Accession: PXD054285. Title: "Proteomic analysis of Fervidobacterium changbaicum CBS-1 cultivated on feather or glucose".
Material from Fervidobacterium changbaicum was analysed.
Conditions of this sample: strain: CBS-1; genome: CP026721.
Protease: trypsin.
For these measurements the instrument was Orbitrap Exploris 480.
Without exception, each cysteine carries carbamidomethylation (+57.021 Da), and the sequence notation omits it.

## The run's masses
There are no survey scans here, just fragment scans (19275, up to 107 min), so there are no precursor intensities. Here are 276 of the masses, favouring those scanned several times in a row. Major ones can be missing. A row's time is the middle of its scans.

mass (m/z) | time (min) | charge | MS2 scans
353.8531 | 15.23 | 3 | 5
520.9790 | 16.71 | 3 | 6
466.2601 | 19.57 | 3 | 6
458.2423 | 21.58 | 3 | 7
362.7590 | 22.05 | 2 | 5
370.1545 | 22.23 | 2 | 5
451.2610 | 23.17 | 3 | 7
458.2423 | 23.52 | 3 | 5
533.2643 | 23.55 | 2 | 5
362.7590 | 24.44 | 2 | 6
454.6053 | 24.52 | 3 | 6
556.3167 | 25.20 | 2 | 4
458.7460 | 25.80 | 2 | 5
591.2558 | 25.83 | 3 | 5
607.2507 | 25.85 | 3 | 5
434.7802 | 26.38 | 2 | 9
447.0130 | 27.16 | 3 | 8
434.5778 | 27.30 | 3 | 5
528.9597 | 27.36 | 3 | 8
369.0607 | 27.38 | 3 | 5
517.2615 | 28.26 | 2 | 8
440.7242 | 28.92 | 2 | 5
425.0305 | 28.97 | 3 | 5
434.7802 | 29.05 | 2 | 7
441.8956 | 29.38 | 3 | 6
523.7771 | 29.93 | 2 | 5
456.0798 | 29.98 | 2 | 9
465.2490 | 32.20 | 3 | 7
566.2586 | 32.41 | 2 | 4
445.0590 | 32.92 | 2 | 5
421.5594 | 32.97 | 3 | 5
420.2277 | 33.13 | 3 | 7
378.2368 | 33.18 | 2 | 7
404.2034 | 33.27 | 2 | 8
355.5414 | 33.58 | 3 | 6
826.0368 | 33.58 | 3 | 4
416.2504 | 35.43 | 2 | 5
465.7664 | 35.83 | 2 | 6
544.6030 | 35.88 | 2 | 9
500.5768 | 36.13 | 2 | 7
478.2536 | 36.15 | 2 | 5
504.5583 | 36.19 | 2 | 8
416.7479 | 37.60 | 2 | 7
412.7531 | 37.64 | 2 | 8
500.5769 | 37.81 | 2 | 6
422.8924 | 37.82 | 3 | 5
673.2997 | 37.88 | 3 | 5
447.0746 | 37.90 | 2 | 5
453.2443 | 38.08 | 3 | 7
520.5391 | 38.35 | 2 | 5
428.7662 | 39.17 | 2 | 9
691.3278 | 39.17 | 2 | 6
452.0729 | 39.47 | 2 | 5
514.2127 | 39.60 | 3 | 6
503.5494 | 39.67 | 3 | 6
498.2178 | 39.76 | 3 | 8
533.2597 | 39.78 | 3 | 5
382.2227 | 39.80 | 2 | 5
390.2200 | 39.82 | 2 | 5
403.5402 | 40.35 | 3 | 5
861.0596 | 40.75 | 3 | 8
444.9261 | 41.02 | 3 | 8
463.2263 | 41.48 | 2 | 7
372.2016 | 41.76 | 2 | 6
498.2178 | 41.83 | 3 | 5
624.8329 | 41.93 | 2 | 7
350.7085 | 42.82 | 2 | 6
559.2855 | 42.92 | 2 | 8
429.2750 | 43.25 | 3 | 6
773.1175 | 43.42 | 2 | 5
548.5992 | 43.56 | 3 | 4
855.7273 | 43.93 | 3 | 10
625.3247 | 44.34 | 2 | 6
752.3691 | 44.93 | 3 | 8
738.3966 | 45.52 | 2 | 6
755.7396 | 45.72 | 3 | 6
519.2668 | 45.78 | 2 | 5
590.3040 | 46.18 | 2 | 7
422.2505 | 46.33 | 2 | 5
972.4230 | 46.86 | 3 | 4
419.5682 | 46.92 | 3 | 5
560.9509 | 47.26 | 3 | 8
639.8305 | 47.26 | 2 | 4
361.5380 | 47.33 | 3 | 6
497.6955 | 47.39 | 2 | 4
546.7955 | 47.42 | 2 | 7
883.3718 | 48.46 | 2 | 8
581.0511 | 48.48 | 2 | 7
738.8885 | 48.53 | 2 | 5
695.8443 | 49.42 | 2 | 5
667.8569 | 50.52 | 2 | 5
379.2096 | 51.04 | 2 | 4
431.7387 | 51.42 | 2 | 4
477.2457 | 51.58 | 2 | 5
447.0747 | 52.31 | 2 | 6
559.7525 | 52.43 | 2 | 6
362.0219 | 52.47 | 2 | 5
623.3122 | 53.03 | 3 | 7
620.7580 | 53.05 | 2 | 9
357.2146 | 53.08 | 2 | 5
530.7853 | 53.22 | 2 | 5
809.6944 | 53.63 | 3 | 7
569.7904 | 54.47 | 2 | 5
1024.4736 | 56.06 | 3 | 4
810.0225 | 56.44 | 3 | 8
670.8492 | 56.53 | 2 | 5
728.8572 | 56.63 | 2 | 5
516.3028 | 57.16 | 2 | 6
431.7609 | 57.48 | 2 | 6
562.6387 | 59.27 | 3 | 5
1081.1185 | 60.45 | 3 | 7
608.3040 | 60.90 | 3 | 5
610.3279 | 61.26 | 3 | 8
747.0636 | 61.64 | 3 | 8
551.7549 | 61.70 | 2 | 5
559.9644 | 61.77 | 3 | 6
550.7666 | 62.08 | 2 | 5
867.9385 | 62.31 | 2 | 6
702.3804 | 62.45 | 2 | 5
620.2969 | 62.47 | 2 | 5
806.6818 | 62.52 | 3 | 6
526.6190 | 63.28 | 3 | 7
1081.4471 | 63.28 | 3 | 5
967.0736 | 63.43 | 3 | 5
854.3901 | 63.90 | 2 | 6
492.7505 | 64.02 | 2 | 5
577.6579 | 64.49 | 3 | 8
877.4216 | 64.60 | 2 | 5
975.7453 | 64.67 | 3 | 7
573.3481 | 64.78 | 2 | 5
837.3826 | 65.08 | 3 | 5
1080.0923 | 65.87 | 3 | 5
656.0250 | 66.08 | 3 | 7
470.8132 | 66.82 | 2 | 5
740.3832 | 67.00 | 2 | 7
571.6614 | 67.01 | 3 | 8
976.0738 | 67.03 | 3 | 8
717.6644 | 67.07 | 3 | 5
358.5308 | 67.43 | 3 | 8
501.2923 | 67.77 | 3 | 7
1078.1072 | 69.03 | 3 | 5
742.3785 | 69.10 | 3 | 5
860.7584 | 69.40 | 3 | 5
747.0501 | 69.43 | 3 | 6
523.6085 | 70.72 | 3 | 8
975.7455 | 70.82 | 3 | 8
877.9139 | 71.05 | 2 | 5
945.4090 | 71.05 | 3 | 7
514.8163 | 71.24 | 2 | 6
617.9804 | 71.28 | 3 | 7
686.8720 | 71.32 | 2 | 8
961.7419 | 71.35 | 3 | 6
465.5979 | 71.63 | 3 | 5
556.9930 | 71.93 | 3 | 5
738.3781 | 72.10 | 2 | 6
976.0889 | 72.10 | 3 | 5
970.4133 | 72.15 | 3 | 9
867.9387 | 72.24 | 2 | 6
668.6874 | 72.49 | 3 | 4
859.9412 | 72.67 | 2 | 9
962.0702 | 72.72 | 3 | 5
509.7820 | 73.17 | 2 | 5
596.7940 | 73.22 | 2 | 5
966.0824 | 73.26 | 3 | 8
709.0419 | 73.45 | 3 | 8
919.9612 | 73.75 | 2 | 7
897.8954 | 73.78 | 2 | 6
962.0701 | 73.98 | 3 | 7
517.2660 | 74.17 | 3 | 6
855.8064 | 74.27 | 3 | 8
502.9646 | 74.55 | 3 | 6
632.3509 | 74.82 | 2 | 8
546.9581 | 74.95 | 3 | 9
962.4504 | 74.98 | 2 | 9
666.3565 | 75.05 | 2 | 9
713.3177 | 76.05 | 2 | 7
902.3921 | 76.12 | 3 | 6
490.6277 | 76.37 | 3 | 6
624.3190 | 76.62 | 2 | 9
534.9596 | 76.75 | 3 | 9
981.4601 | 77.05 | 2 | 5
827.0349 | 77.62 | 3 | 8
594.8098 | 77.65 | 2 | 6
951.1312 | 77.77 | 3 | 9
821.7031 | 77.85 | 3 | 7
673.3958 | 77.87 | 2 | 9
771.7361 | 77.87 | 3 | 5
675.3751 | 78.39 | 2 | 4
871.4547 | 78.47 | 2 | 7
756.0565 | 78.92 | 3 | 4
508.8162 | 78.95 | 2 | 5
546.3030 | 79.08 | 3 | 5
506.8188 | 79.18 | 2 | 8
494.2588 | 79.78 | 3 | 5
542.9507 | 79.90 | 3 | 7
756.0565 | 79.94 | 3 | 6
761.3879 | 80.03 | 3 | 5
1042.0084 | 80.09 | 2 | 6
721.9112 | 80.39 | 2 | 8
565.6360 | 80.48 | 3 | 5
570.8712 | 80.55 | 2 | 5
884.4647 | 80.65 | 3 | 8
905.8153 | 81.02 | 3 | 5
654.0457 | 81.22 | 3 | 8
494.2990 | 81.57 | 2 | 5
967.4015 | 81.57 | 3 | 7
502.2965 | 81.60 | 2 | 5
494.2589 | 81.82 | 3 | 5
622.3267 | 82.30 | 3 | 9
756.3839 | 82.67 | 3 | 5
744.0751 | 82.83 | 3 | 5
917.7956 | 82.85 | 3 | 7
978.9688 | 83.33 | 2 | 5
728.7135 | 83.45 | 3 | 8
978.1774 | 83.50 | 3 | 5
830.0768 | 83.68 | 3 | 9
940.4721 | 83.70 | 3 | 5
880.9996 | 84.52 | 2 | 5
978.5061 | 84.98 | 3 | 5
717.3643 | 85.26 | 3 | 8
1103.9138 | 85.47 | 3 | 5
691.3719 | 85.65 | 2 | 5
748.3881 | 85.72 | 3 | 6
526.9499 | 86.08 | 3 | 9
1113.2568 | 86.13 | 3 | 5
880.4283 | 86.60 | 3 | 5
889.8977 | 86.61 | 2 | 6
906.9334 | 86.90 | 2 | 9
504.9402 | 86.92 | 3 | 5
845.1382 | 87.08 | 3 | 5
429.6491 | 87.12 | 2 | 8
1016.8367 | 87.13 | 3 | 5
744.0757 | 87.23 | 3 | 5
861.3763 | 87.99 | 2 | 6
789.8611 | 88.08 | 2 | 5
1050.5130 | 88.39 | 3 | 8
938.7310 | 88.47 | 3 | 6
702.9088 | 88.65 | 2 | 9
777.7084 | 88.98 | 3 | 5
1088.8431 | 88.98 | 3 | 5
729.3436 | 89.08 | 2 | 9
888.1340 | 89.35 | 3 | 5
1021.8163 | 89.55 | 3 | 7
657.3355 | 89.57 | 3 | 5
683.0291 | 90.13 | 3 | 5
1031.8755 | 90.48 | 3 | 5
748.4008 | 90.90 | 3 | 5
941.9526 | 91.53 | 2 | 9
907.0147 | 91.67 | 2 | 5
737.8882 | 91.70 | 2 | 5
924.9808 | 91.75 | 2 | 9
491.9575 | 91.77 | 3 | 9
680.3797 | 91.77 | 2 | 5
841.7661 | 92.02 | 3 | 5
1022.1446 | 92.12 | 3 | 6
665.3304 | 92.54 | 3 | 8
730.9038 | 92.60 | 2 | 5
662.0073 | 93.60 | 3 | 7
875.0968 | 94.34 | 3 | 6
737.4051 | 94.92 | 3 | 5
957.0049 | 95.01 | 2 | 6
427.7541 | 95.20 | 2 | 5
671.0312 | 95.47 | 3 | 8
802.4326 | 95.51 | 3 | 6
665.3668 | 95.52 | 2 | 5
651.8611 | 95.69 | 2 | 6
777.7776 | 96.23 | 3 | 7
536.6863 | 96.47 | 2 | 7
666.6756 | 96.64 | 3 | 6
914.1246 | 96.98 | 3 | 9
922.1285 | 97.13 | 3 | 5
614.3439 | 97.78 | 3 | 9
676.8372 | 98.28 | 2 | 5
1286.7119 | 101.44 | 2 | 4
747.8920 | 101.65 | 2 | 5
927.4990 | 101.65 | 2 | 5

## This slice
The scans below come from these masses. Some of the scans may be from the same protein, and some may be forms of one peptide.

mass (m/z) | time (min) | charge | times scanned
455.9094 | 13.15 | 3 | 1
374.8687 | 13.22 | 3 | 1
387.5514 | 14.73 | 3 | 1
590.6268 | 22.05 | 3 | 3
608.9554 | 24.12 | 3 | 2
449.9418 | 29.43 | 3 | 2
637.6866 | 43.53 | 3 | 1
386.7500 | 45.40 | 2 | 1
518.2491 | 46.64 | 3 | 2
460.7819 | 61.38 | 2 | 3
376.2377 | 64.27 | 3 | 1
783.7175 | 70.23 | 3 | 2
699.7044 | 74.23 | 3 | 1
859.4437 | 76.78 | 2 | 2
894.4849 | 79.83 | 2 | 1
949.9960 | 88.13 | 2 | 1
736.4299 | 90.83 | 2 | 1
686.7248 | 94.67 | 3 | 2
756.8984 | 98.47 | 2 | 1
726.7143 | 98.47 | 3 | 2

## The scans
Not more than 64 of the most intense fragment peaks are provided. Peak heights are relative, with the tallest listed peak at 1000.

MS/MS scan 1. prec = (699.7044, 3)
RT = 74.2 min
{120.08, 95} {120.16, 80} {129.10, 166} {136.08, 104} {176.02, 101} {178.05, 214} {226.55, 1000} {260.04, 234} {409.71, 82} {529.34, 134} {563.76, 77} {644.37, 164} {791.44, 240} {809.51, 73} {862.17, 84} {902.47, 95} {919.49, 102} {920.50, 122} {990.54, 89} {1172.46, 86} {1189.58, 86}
Ion assignments:
529.34  y4
644.37  y5
791.44  y6
990.54  y8
919.49  b8
902.47  b8-NH3
120.08  imm. F
136.08  imm. Y
Potential peptides: {"EALKNYSITSAQFDLLQR": "fairly high"}

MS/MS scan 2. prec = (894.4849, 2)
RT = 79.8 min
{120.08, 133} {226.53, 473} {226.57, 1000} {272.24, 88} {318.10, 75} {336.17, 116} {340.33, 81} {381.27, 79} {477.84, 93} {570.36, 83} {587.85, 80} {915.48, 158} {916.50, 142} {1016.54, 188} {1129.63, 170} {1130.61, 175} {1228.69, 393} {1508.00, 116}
Ion assignments:
915.48  y8
1016.54  y9
1129.63  y10
1228.69  y11
120.08  imm. F
Potential peptides: {"FGNQIVLTGQDVVELR": "fairly high"}

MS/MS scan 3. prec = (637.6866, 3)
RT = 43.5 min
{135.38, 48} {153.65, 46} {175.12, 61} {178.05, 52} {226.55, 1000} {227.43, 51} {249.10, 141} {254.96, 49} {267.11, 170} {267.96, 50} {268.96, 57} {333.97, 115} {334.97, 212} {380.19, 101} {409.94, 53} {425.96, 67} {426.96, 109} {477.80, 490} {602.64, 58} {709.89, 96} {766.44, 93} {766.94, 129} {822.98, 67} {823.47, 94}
Ion assignments:
175.12  y1
477.80  y8^2+
709.89  y12^2+
766.44  y13^2+
822.98  y14^2+
267.11  b2
380.19  b3
249.10  b2-H2O
766.94  y13^2+ 13C
823.47  y14^2+ 13C
Potential peptides: {"EHLIFTTDPEKGVLRR": "low", "EHIIFTTDPEKGVLRR": "low"}
The sequence fits with Ile and with Leu.

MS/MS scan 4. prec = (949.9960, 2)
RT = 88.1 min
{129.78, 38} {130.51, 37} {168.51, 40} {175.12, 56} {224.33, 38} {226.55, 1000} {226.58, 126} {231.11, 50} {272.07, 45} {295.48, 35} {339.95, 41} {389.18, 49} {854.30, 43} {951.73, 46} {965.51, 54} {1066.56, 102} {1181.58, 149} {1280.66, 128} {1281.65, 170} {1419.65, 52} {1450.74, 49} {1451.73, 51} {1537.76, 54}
Ion assignments:
175.12  y1
965.51  y9
1066.56  y10
1181.58  y11
1280.66  y12
1450.74  y14
1537.76  y15
231.11  b2-H2O
Potential peptides: {"FTISAVVDTGETYGIAVR": "fairly high"}

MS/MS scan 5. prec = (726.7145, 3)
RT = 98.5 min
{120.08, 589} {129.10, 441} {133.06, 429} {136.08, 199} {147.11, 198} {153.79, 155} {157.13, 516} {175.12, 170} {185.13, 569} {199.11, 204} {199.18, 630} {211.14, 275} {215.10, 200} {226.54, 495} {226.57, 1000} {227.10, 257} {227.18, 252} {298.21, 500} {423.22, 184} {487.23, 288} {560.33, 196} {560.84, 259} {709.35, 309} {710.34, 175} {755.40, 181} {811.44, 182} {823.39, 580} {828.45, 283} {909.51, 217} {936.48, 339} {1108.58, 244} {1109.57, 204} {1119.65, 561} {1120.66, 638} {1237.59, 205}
Ion assignments:
175.12  y1
709.35  y5
823.39  y6
936.48  y7
227.18  b2
828.45  b9
199.18  a2
298.21  int(LAI)
136.08  imm. Y
Potential peptides: {"IISDSAGLAIETALNYEELR": "fairly high"}

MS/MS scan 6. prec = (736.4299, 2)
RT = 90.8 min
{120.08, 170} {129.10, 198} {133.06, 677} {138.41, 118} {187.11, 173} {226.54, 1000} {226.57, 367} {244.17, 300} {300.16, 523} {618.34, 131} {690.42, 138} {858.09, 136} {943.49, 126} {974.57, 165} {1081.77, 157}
Ion assignments:
244.17  y2
690.42  y6
974.57  y9
300.16  b3
129.10  y1-H2O
120.08  imm. F
Potential peptides: {"IADVVANVSVFIPK": "fairly high"}

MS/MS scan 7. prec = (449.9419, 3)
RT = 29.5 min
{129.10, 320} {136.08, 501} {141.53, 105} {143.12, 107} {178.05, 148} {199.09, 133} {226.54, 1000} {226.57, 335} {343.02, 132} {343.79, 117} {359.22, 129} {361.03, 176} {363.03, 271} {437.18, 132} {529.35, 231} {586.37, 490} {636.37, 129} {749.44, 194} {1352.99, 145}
Ion assignments:
529.35  y4
586.37  y5
749.44  y6
129.10  b2^2+
136.08  imm. Y
Potential peptides: {"KKLTQYGLQLR": "fairly high"}

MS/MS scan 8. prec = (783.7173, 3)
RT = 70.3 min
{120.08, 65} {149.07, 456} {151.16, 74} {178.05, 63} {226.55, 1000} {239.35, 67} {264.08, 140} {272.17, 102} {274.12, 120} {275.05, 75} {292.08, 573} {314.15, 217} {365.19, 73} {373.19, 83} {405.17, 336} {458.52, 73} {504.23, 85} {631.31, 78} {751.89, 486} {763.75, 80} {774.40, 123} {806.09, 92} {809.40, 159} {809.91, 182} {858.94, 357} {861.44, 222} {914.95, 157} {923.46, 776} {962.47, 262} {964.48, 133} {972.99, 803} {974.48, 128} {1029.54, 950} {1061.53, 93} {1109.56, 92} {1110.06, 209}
Ion assignments:
272.17  y2
774.40  y6
962.47  y8
1061.53  y9
751.89  y13^2+
809.40  y14^2+
858.94  y15^2+
923.46  y16^2+
972.99  y17^2+
1029.54  y18^2+
1109.56  y19^2+
292.08  b2
405.17  b3
504.23  b4
914.95  y16-NH3^2+
964.48  y17-NH3^2+
264.08  a2
274.12  int(CL)
1110.06  y19^2+ 13C
Potential peptides: {"MCLVEVDGRDIVTSCTLQPR": "high"}

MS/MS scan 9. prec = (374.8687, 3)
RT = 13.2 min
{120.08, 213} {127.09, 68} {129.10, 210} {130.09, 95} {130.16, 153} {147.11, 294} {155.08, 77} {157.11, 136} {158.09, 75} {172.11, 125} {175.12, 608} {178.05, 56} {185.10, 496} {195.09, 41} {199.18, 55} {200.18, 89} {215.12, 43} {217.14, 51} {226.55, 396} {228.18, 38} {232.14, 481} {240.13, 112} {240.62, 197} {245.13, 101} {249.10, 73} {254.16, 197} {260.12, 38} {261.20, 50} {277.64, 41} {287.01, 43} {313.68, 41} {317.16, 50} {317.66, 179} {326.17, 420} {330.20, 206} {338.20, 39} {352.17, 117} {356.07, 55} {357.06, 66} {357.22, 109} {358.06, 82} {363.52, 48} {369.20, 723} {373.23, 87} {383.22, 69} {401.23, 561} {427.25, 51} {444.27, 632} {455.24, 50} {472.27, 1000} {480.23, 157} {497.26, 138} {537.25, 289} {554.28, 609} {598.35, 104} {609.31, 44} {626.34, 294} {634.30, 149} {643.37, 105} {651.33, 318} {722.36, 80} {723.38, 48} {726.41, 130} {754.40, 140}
Ion assignments:
175.12  y1
232.14  y2
369.20  y3
185.10  y3^2+
497.26  y4
554.28  y5
277.64  y5^2+
651.33  y6
326.17  y6^2+
722.36  y7
254.16  b2
401.23  b3
472.27  b4
626.34  b6
313.68  b6^2+
754.40  b7
157.11  y1-H2O
158.09  y1-NH3
215.12  y2-NH3
352.17  y3-NH3
480.23  y4-NH3
240.62  y4-NH3^2+
537.25  y5-NH3
634.30  y6-NH3
317.66  y6-NH3^2+
383.22  b3-H2O
455.24  b4-NH3
609.31  b6-NH3
373.23  a3
444.27  a4
598.35  a6
726.41  a7
127.09  int(PG-CO)
155.08  int(PG)
195.09  int(HG)
217.14  int(PF-CO)
245.13  int(PF)
120.08  imm. F
Potential peptides: {"RPFAPGQHGR": "high"}

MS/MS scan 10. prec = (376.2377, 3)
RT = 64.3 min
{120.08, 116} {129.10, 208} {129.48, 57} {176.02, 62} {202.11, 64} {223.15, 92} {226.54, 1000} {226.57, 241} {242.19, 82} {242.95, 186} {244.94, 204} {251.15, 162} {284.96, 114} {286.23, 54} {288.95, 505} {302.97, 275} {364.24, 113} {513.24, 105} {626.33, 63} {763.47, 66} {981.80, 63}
Ion assignments:
763.47  y6
251.15  b2
364.24  b3
626.33  b5
129.10  y1-H2O
223.15  a2
120.08  imm. F
Potential peptides: {"LHLFDLLKK": "fairly high"}

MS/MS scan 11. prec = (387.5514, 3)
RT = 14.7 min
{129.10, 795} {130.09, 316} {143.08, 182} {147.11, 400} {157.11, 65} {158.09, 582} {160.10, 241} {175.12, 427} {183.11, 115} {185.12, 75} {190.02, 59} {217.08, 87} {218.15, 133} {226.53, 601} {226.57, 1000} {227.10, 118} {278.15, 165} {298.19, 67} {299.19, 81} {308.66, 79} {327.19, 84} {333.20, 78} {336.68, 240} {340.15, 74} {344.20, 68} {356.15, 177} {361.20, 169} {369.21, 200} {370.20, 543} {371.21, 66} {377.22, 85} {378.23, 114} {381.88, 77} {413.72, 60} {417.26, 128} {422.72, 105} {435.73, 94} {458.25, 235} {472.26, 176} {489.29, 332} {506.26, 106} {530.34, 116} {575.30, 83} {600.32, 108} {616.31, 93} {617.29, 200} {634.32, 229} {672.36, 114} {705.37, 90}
Ion assignments:
147.11  y1
218.15  y2
575.30  y5
672.36  y6
336.68  y6^2+
361.20  b3
489.29  b4
422.72  b7^2+
129.10  y1-H2O
130.09  y1-NH3
333.20  a3
381.88  prec-NH3^3+
356.15  int(PEE)
Potential peptides: {"RFGKPEEVAK": "high"}

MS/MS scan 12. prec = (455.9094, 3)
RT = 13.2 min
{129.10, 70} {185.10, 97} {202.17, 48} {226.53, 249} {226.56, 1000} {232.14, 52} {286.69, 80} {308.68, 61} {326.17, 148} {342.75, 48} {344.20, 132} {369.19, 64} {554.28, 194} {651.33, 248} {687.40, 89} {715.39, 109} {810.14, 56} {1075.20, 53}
Relative to scan 9, this peptide measures about 243.12 Da heavier. The peaks in common include that scan's y2, y3, y3^2+, y5, y6 and y6^2+. Moved by the same mass: scan 9's b4 to 715.39 (b6 here).
Ion assignments:
232.14  y2
369.19  y3
185.10  y3^2+
554.28  y5
651.33  y6
326.17  y6^2+
715.39  b6
687.40  a6
Potential peptides: {"DKRPFAPGQHGR": "fairly high"}

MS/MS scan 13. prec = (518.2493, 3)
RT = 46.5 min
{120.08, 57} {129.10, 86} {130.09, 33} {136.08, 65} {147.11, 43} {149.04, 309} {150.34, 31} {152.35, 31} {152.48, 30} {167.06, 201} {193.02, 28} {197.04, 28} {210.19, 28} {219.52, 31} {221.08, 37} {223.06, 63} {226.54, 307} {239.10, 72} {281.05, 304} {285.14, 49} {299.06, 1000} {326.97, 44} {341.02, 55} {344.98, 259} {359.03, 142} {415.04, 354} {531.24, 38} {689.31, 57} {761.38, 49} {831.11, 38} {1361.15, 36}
Ion assignments:
147.11  y1
285.14  b2
689.31  b6
129.10  y1-H2O
130.09  y1-NH3
120.08  imm. F
136.08  imm. Y
Potential peptides: {"HFGAEFHYAFAQK": "fairly high"}

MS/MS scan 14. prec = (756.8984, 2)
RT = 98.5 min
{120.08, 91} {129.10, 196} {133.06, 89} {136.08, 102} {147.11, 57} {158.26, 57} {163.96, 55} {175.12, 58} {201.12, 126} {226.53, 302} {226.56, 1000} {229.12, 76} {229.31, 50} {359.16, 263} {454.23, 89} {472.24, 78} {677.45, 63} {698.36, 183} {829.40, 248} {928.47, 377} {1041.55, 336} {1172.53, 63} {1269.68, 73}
Ion assignments:
175.12  y1
698.36  y6
829.40  y7
928.47  y8
1041.55  y9
1269.68  y11
359.16  b4
472.24  b5
454.23  b5-H2O
201.12  int(DI-CO)
229.12  int(DI)
120.08  imm. F
136.08  imm. Y
Potential peptides: {"SGVDILVMGYGVFR": "high"}

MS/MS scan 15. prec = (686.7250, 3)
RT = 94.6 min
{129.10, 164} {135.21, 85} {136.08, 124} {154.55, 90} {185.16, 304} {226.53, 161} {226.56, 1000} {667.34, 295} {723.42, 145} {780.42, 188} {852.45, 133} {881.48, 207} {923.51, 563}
Ion assignments:
667.34  y5
780.42  y6
881.48  y7
923.51  y16^2+
185.16  a2
136.08  imm. Y
Potential peptides: {"LVPGDRVVVELTIYDLTR": "low"}

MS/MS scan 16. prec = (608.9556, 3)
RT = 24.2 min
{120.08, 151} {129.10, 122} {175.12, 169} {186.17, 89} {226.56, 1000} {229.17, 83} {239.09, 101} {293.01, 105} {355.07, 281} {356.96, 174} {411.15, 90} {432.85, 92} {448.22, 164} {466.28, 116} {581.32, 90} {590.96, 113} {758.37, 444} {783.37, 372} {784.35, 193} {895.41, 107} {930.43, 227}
Ion assignments:
175.12  y1
466.28  y3
783.37  y6
930.43  y7
784.35  y12^2+
758.37  b6
895.41  b7
448.22  b7^2+
120.08  imm. F
Potential peptides: {"TREEIEHFSDDYKR": "fairly high"}

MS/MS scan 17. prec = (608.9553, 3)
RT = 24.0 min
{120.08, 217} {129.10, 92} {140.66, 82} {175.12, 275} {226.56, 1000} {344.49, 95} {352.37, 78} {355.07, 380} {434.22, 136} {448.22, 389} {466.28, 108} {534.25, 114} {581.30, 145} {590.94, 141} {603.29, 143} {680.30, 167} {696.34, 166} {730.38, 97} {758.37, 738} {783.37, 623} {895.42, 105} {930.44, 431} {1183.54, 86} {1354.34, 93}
The same precursor as scan 16 and at about the same time. The peaks in common include that scan's b6, b7, b7^2+, y1, y3, y6 and y7.
Ion assignments:
175.12  y1
466.28  y3
581.30  y4
696.34  y5
783.37  y6
930.44  y7
534.25  y8^2+
758.37  b6
895.42  b7
448.22  b7^2+
680.30  b11^2+
730.38  a6
603.29  prec-NH3^3+
120.08  imm. F
Potential peptides: {"TREEIEHFSDDYKR": "high"}

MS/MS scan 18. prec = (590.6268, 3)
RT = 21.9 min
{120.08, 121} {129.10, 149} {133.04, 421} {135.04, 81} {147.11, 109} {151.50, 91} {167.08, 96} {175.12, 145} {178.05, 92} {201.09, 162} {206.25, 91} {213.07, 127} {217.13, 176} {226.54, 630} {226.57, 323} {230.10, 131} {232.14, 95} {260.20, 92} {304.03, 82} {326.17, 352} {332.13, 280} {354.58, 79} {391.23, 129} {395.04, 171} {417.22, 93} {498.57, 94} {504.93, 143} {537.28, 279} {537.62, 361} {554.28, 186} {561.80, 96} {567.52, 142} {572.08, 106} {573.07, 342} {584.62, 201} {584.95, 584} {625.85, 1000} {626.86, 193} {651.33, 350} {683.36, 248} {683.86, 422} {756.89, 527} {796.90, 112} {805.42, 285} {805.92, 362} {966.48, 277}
Against scan 12, this peptide measures about 404.15 Da heavier. The peaks in common include scan 12's y2, y5, y6 and y6^2+.
Ion assignments:
175.12  y1
232.14  y2
554.28  y5
651.33  y6
326.17  y6^2+
966.48  y9
561.80  y10^2+
625.85  y11^2+
683.36  y12^2+
756.89  y13^2+
805.42  y14^2+
537.28  y14^3+
133.04  a1
230.10  a2
584.62  prec-H2O^3+
584.95  prec-NH3^3+
120.08  imm. F
537.62  y14^3+ 13C
Potential peptides: {"CPFDKRPFAPGQHGR": "high"}

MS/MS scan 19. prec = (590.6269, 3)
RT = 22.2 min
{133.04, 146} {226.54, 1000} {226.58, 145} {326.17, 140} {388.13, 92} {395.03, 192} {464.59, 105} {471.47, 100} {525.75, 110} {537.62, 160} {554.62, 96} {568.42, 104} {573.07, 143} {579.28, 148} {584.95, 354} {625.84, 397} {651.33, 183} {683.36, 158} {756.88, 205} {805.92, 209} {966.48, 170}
The same precursor as scan 18 and at about the same time. Recurring here: that scan's y6, y6^2+, y9, y11^2+, y12^2+ and y13^2+.
Ion assignments:
651.33  y6
326.17  y6^2+
966.48  y9
625.84  y11^2+
683.36  y12^2+
756.88  y13^2+
133.04  a1
584.95  prec-NH3^3+
Potential peptides: {"CPFDKRPFAPGQHGR": "fairly high"}

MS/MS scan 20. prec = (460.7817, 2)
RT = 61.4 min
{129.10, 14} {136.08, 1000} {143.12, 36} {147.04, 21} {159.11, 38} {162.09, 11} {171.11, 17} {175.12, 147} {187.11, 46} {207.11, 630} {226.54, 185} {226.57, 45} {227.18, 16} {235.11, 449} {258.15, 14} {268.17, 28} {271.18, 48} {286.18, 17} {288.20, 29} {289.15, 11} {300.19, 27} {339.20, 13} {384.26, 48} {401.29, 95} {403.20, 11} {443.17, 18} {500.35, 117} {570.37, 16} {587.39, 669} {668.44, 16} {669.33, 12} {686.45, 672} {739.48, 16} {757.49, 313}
Ion assignments:
175.12  y1
288.20  y2
401.29  y3
500.35  y4
587.39  y5
686.45  y6
757.49  y7
235.11  b2
271.18  y2-NH3
384.26  y3-NH3
668.44  y6-H2O
739.48  y7-H2O
403.20  b4-H2O
207.11  a2
143.12  int(AV-CO)
159.11  int(VS-CO)
171.11  int(AV)
187.11  int(VS)
227.18  int(LL)
258.15  int(AVS)
268.17  int(VSV-H2O)
286.18  int(VSV)
300.19  int(SVL)
136.08  imm. Y
Potential peptides: {"YAVSVLLR": "high"}

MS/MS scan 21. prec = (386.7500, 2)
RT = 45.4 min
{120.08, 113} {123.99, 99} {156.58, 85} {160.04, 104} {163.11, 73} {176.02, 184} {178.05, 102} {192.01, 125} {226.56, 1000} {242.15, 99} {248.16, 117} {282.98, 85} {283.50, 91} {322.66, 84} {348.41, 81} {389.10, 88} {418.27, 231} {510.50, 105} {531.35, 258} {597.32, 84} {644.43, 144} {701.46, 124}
Ion assignments:
248.16  y2
418.27  y4
531.35  y5
644.43  y6
701.46  y7
242.15  b3
Potential peptides: {"AGLIGLTK": "high"}

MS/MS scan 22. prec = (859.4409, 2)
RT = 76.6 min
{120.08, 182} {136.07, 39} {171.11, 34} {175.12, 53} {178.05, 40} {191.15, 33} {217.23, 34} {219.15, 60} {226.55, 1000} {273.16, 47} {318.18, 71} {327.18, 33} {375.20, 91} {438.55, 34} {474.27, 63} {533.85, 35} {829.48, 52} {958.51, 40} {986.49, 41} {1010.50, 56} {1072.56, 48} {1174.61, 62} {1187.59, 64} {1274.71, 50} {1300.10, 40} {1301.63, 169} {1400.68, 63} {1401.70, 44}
Ion assignments:
175.12  y1
375.20  y3
474.27  y4
829.48  y7
958.51  y8
1072.56  y9
1187.59  y10
1301.63  y11
1400.68  y12
171.11  b2
318.18  b3
120.08  imm. F
Potential peptides: {"GLFVNDNEEIIVAER": "high"}

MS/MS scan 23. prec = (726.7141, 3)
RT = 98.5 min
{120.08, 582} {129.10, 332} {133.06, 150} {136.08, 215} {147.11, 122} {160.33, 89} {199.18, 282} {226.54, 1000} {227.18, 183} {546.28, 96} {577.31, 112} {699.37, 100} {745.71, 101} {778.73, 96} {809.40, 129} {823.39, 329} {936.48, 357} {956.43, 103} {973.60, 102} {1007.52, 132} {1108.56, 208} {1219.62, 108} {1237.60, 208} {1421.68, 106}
The same precursor as scan 5 and at about the same time. The peaks in common include scan 5's b2, y6 and y7.
Ion assignments:
823.39  y6
936.48  y7
1007.52  y8
1108.56  y9
1237.60  y10
227.18  b2
199.18  a2
136.08  imm. Y
Potential peptides: {"IISDSAGLAIETALNYEELR": "fairly high"}

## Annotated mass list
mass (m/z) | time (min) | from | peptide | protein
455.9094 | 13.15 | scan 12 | DKRPFAPGQHGR | rpsD
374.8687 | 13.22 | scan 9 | RPFAPGQHGR | rpsD
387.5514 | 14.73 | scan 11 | RFGKPEEVAK | 3-oxoacyl-ACP reductase FabG (A0ABX5QQ26)
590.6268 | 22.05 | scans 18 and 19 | CPFDKRPFAPGQHGR | rpsD
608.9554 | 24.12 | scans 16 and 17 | TREEIEHFSDDYKR | -
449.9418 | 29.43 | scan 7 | KKLTQYGLQLR | rpsD
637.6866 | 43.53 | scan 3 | EHLIFTTDPEKGVLRR (I or L uncertain) | pgi
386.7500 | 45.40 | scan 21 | AGLIGLTK | 3-oxoacyl-ACP reductase FabG (A0ABX5QQ26)
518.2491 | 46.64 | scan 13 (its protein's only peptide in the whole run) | HFGAEFHYAFAQK | trxB (rests on one peptide)
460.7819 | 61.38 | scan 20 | YAVSVLLR | ALB of Bos taurus, a contaminant
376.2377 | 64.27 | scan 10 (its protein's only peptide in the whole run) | LHLFDLLKK | murE (rests on one peptide)
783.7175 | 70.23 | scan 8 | MCLVEVDGRDIVTSCTLQPR | -
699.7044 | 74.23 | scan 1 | EALKNYSITSAQFDLLQR | -
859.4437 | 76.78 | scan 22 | GLFVNDNEEIIVAER | -
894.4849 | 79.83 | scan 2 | FGNQIVLTGQDVVELR | -
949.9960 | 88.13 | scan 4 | FTISAVVDTGETYGIAVR | -
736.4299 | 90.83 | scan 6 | IADVVANVSVFIPK | -
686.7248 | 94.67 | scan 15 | LVPGDRVVVELTIYDLTR (uncertain) | -
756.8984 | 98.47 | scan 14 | SGVDILVMGYGVFR | -
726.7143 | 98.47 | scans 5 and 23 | IISDSAGLAIETALNYEELR | -

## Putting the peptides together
- Scans 7, 9, 12, 18 and 19: 4 peptides of Small ribosomal subunit protein uS4 (rpsD, A0ABX5QRS5). These scans cover residues 31-45 and 48-58 of its 209 residues.
- Scans 11 and 21: 2 peptides of 3-oxoacyl-ACP reductase FabG (CBS1_01595, A0ABX5QQ26). These scans cover residues 152-159 and 204-213 of its 238 residues.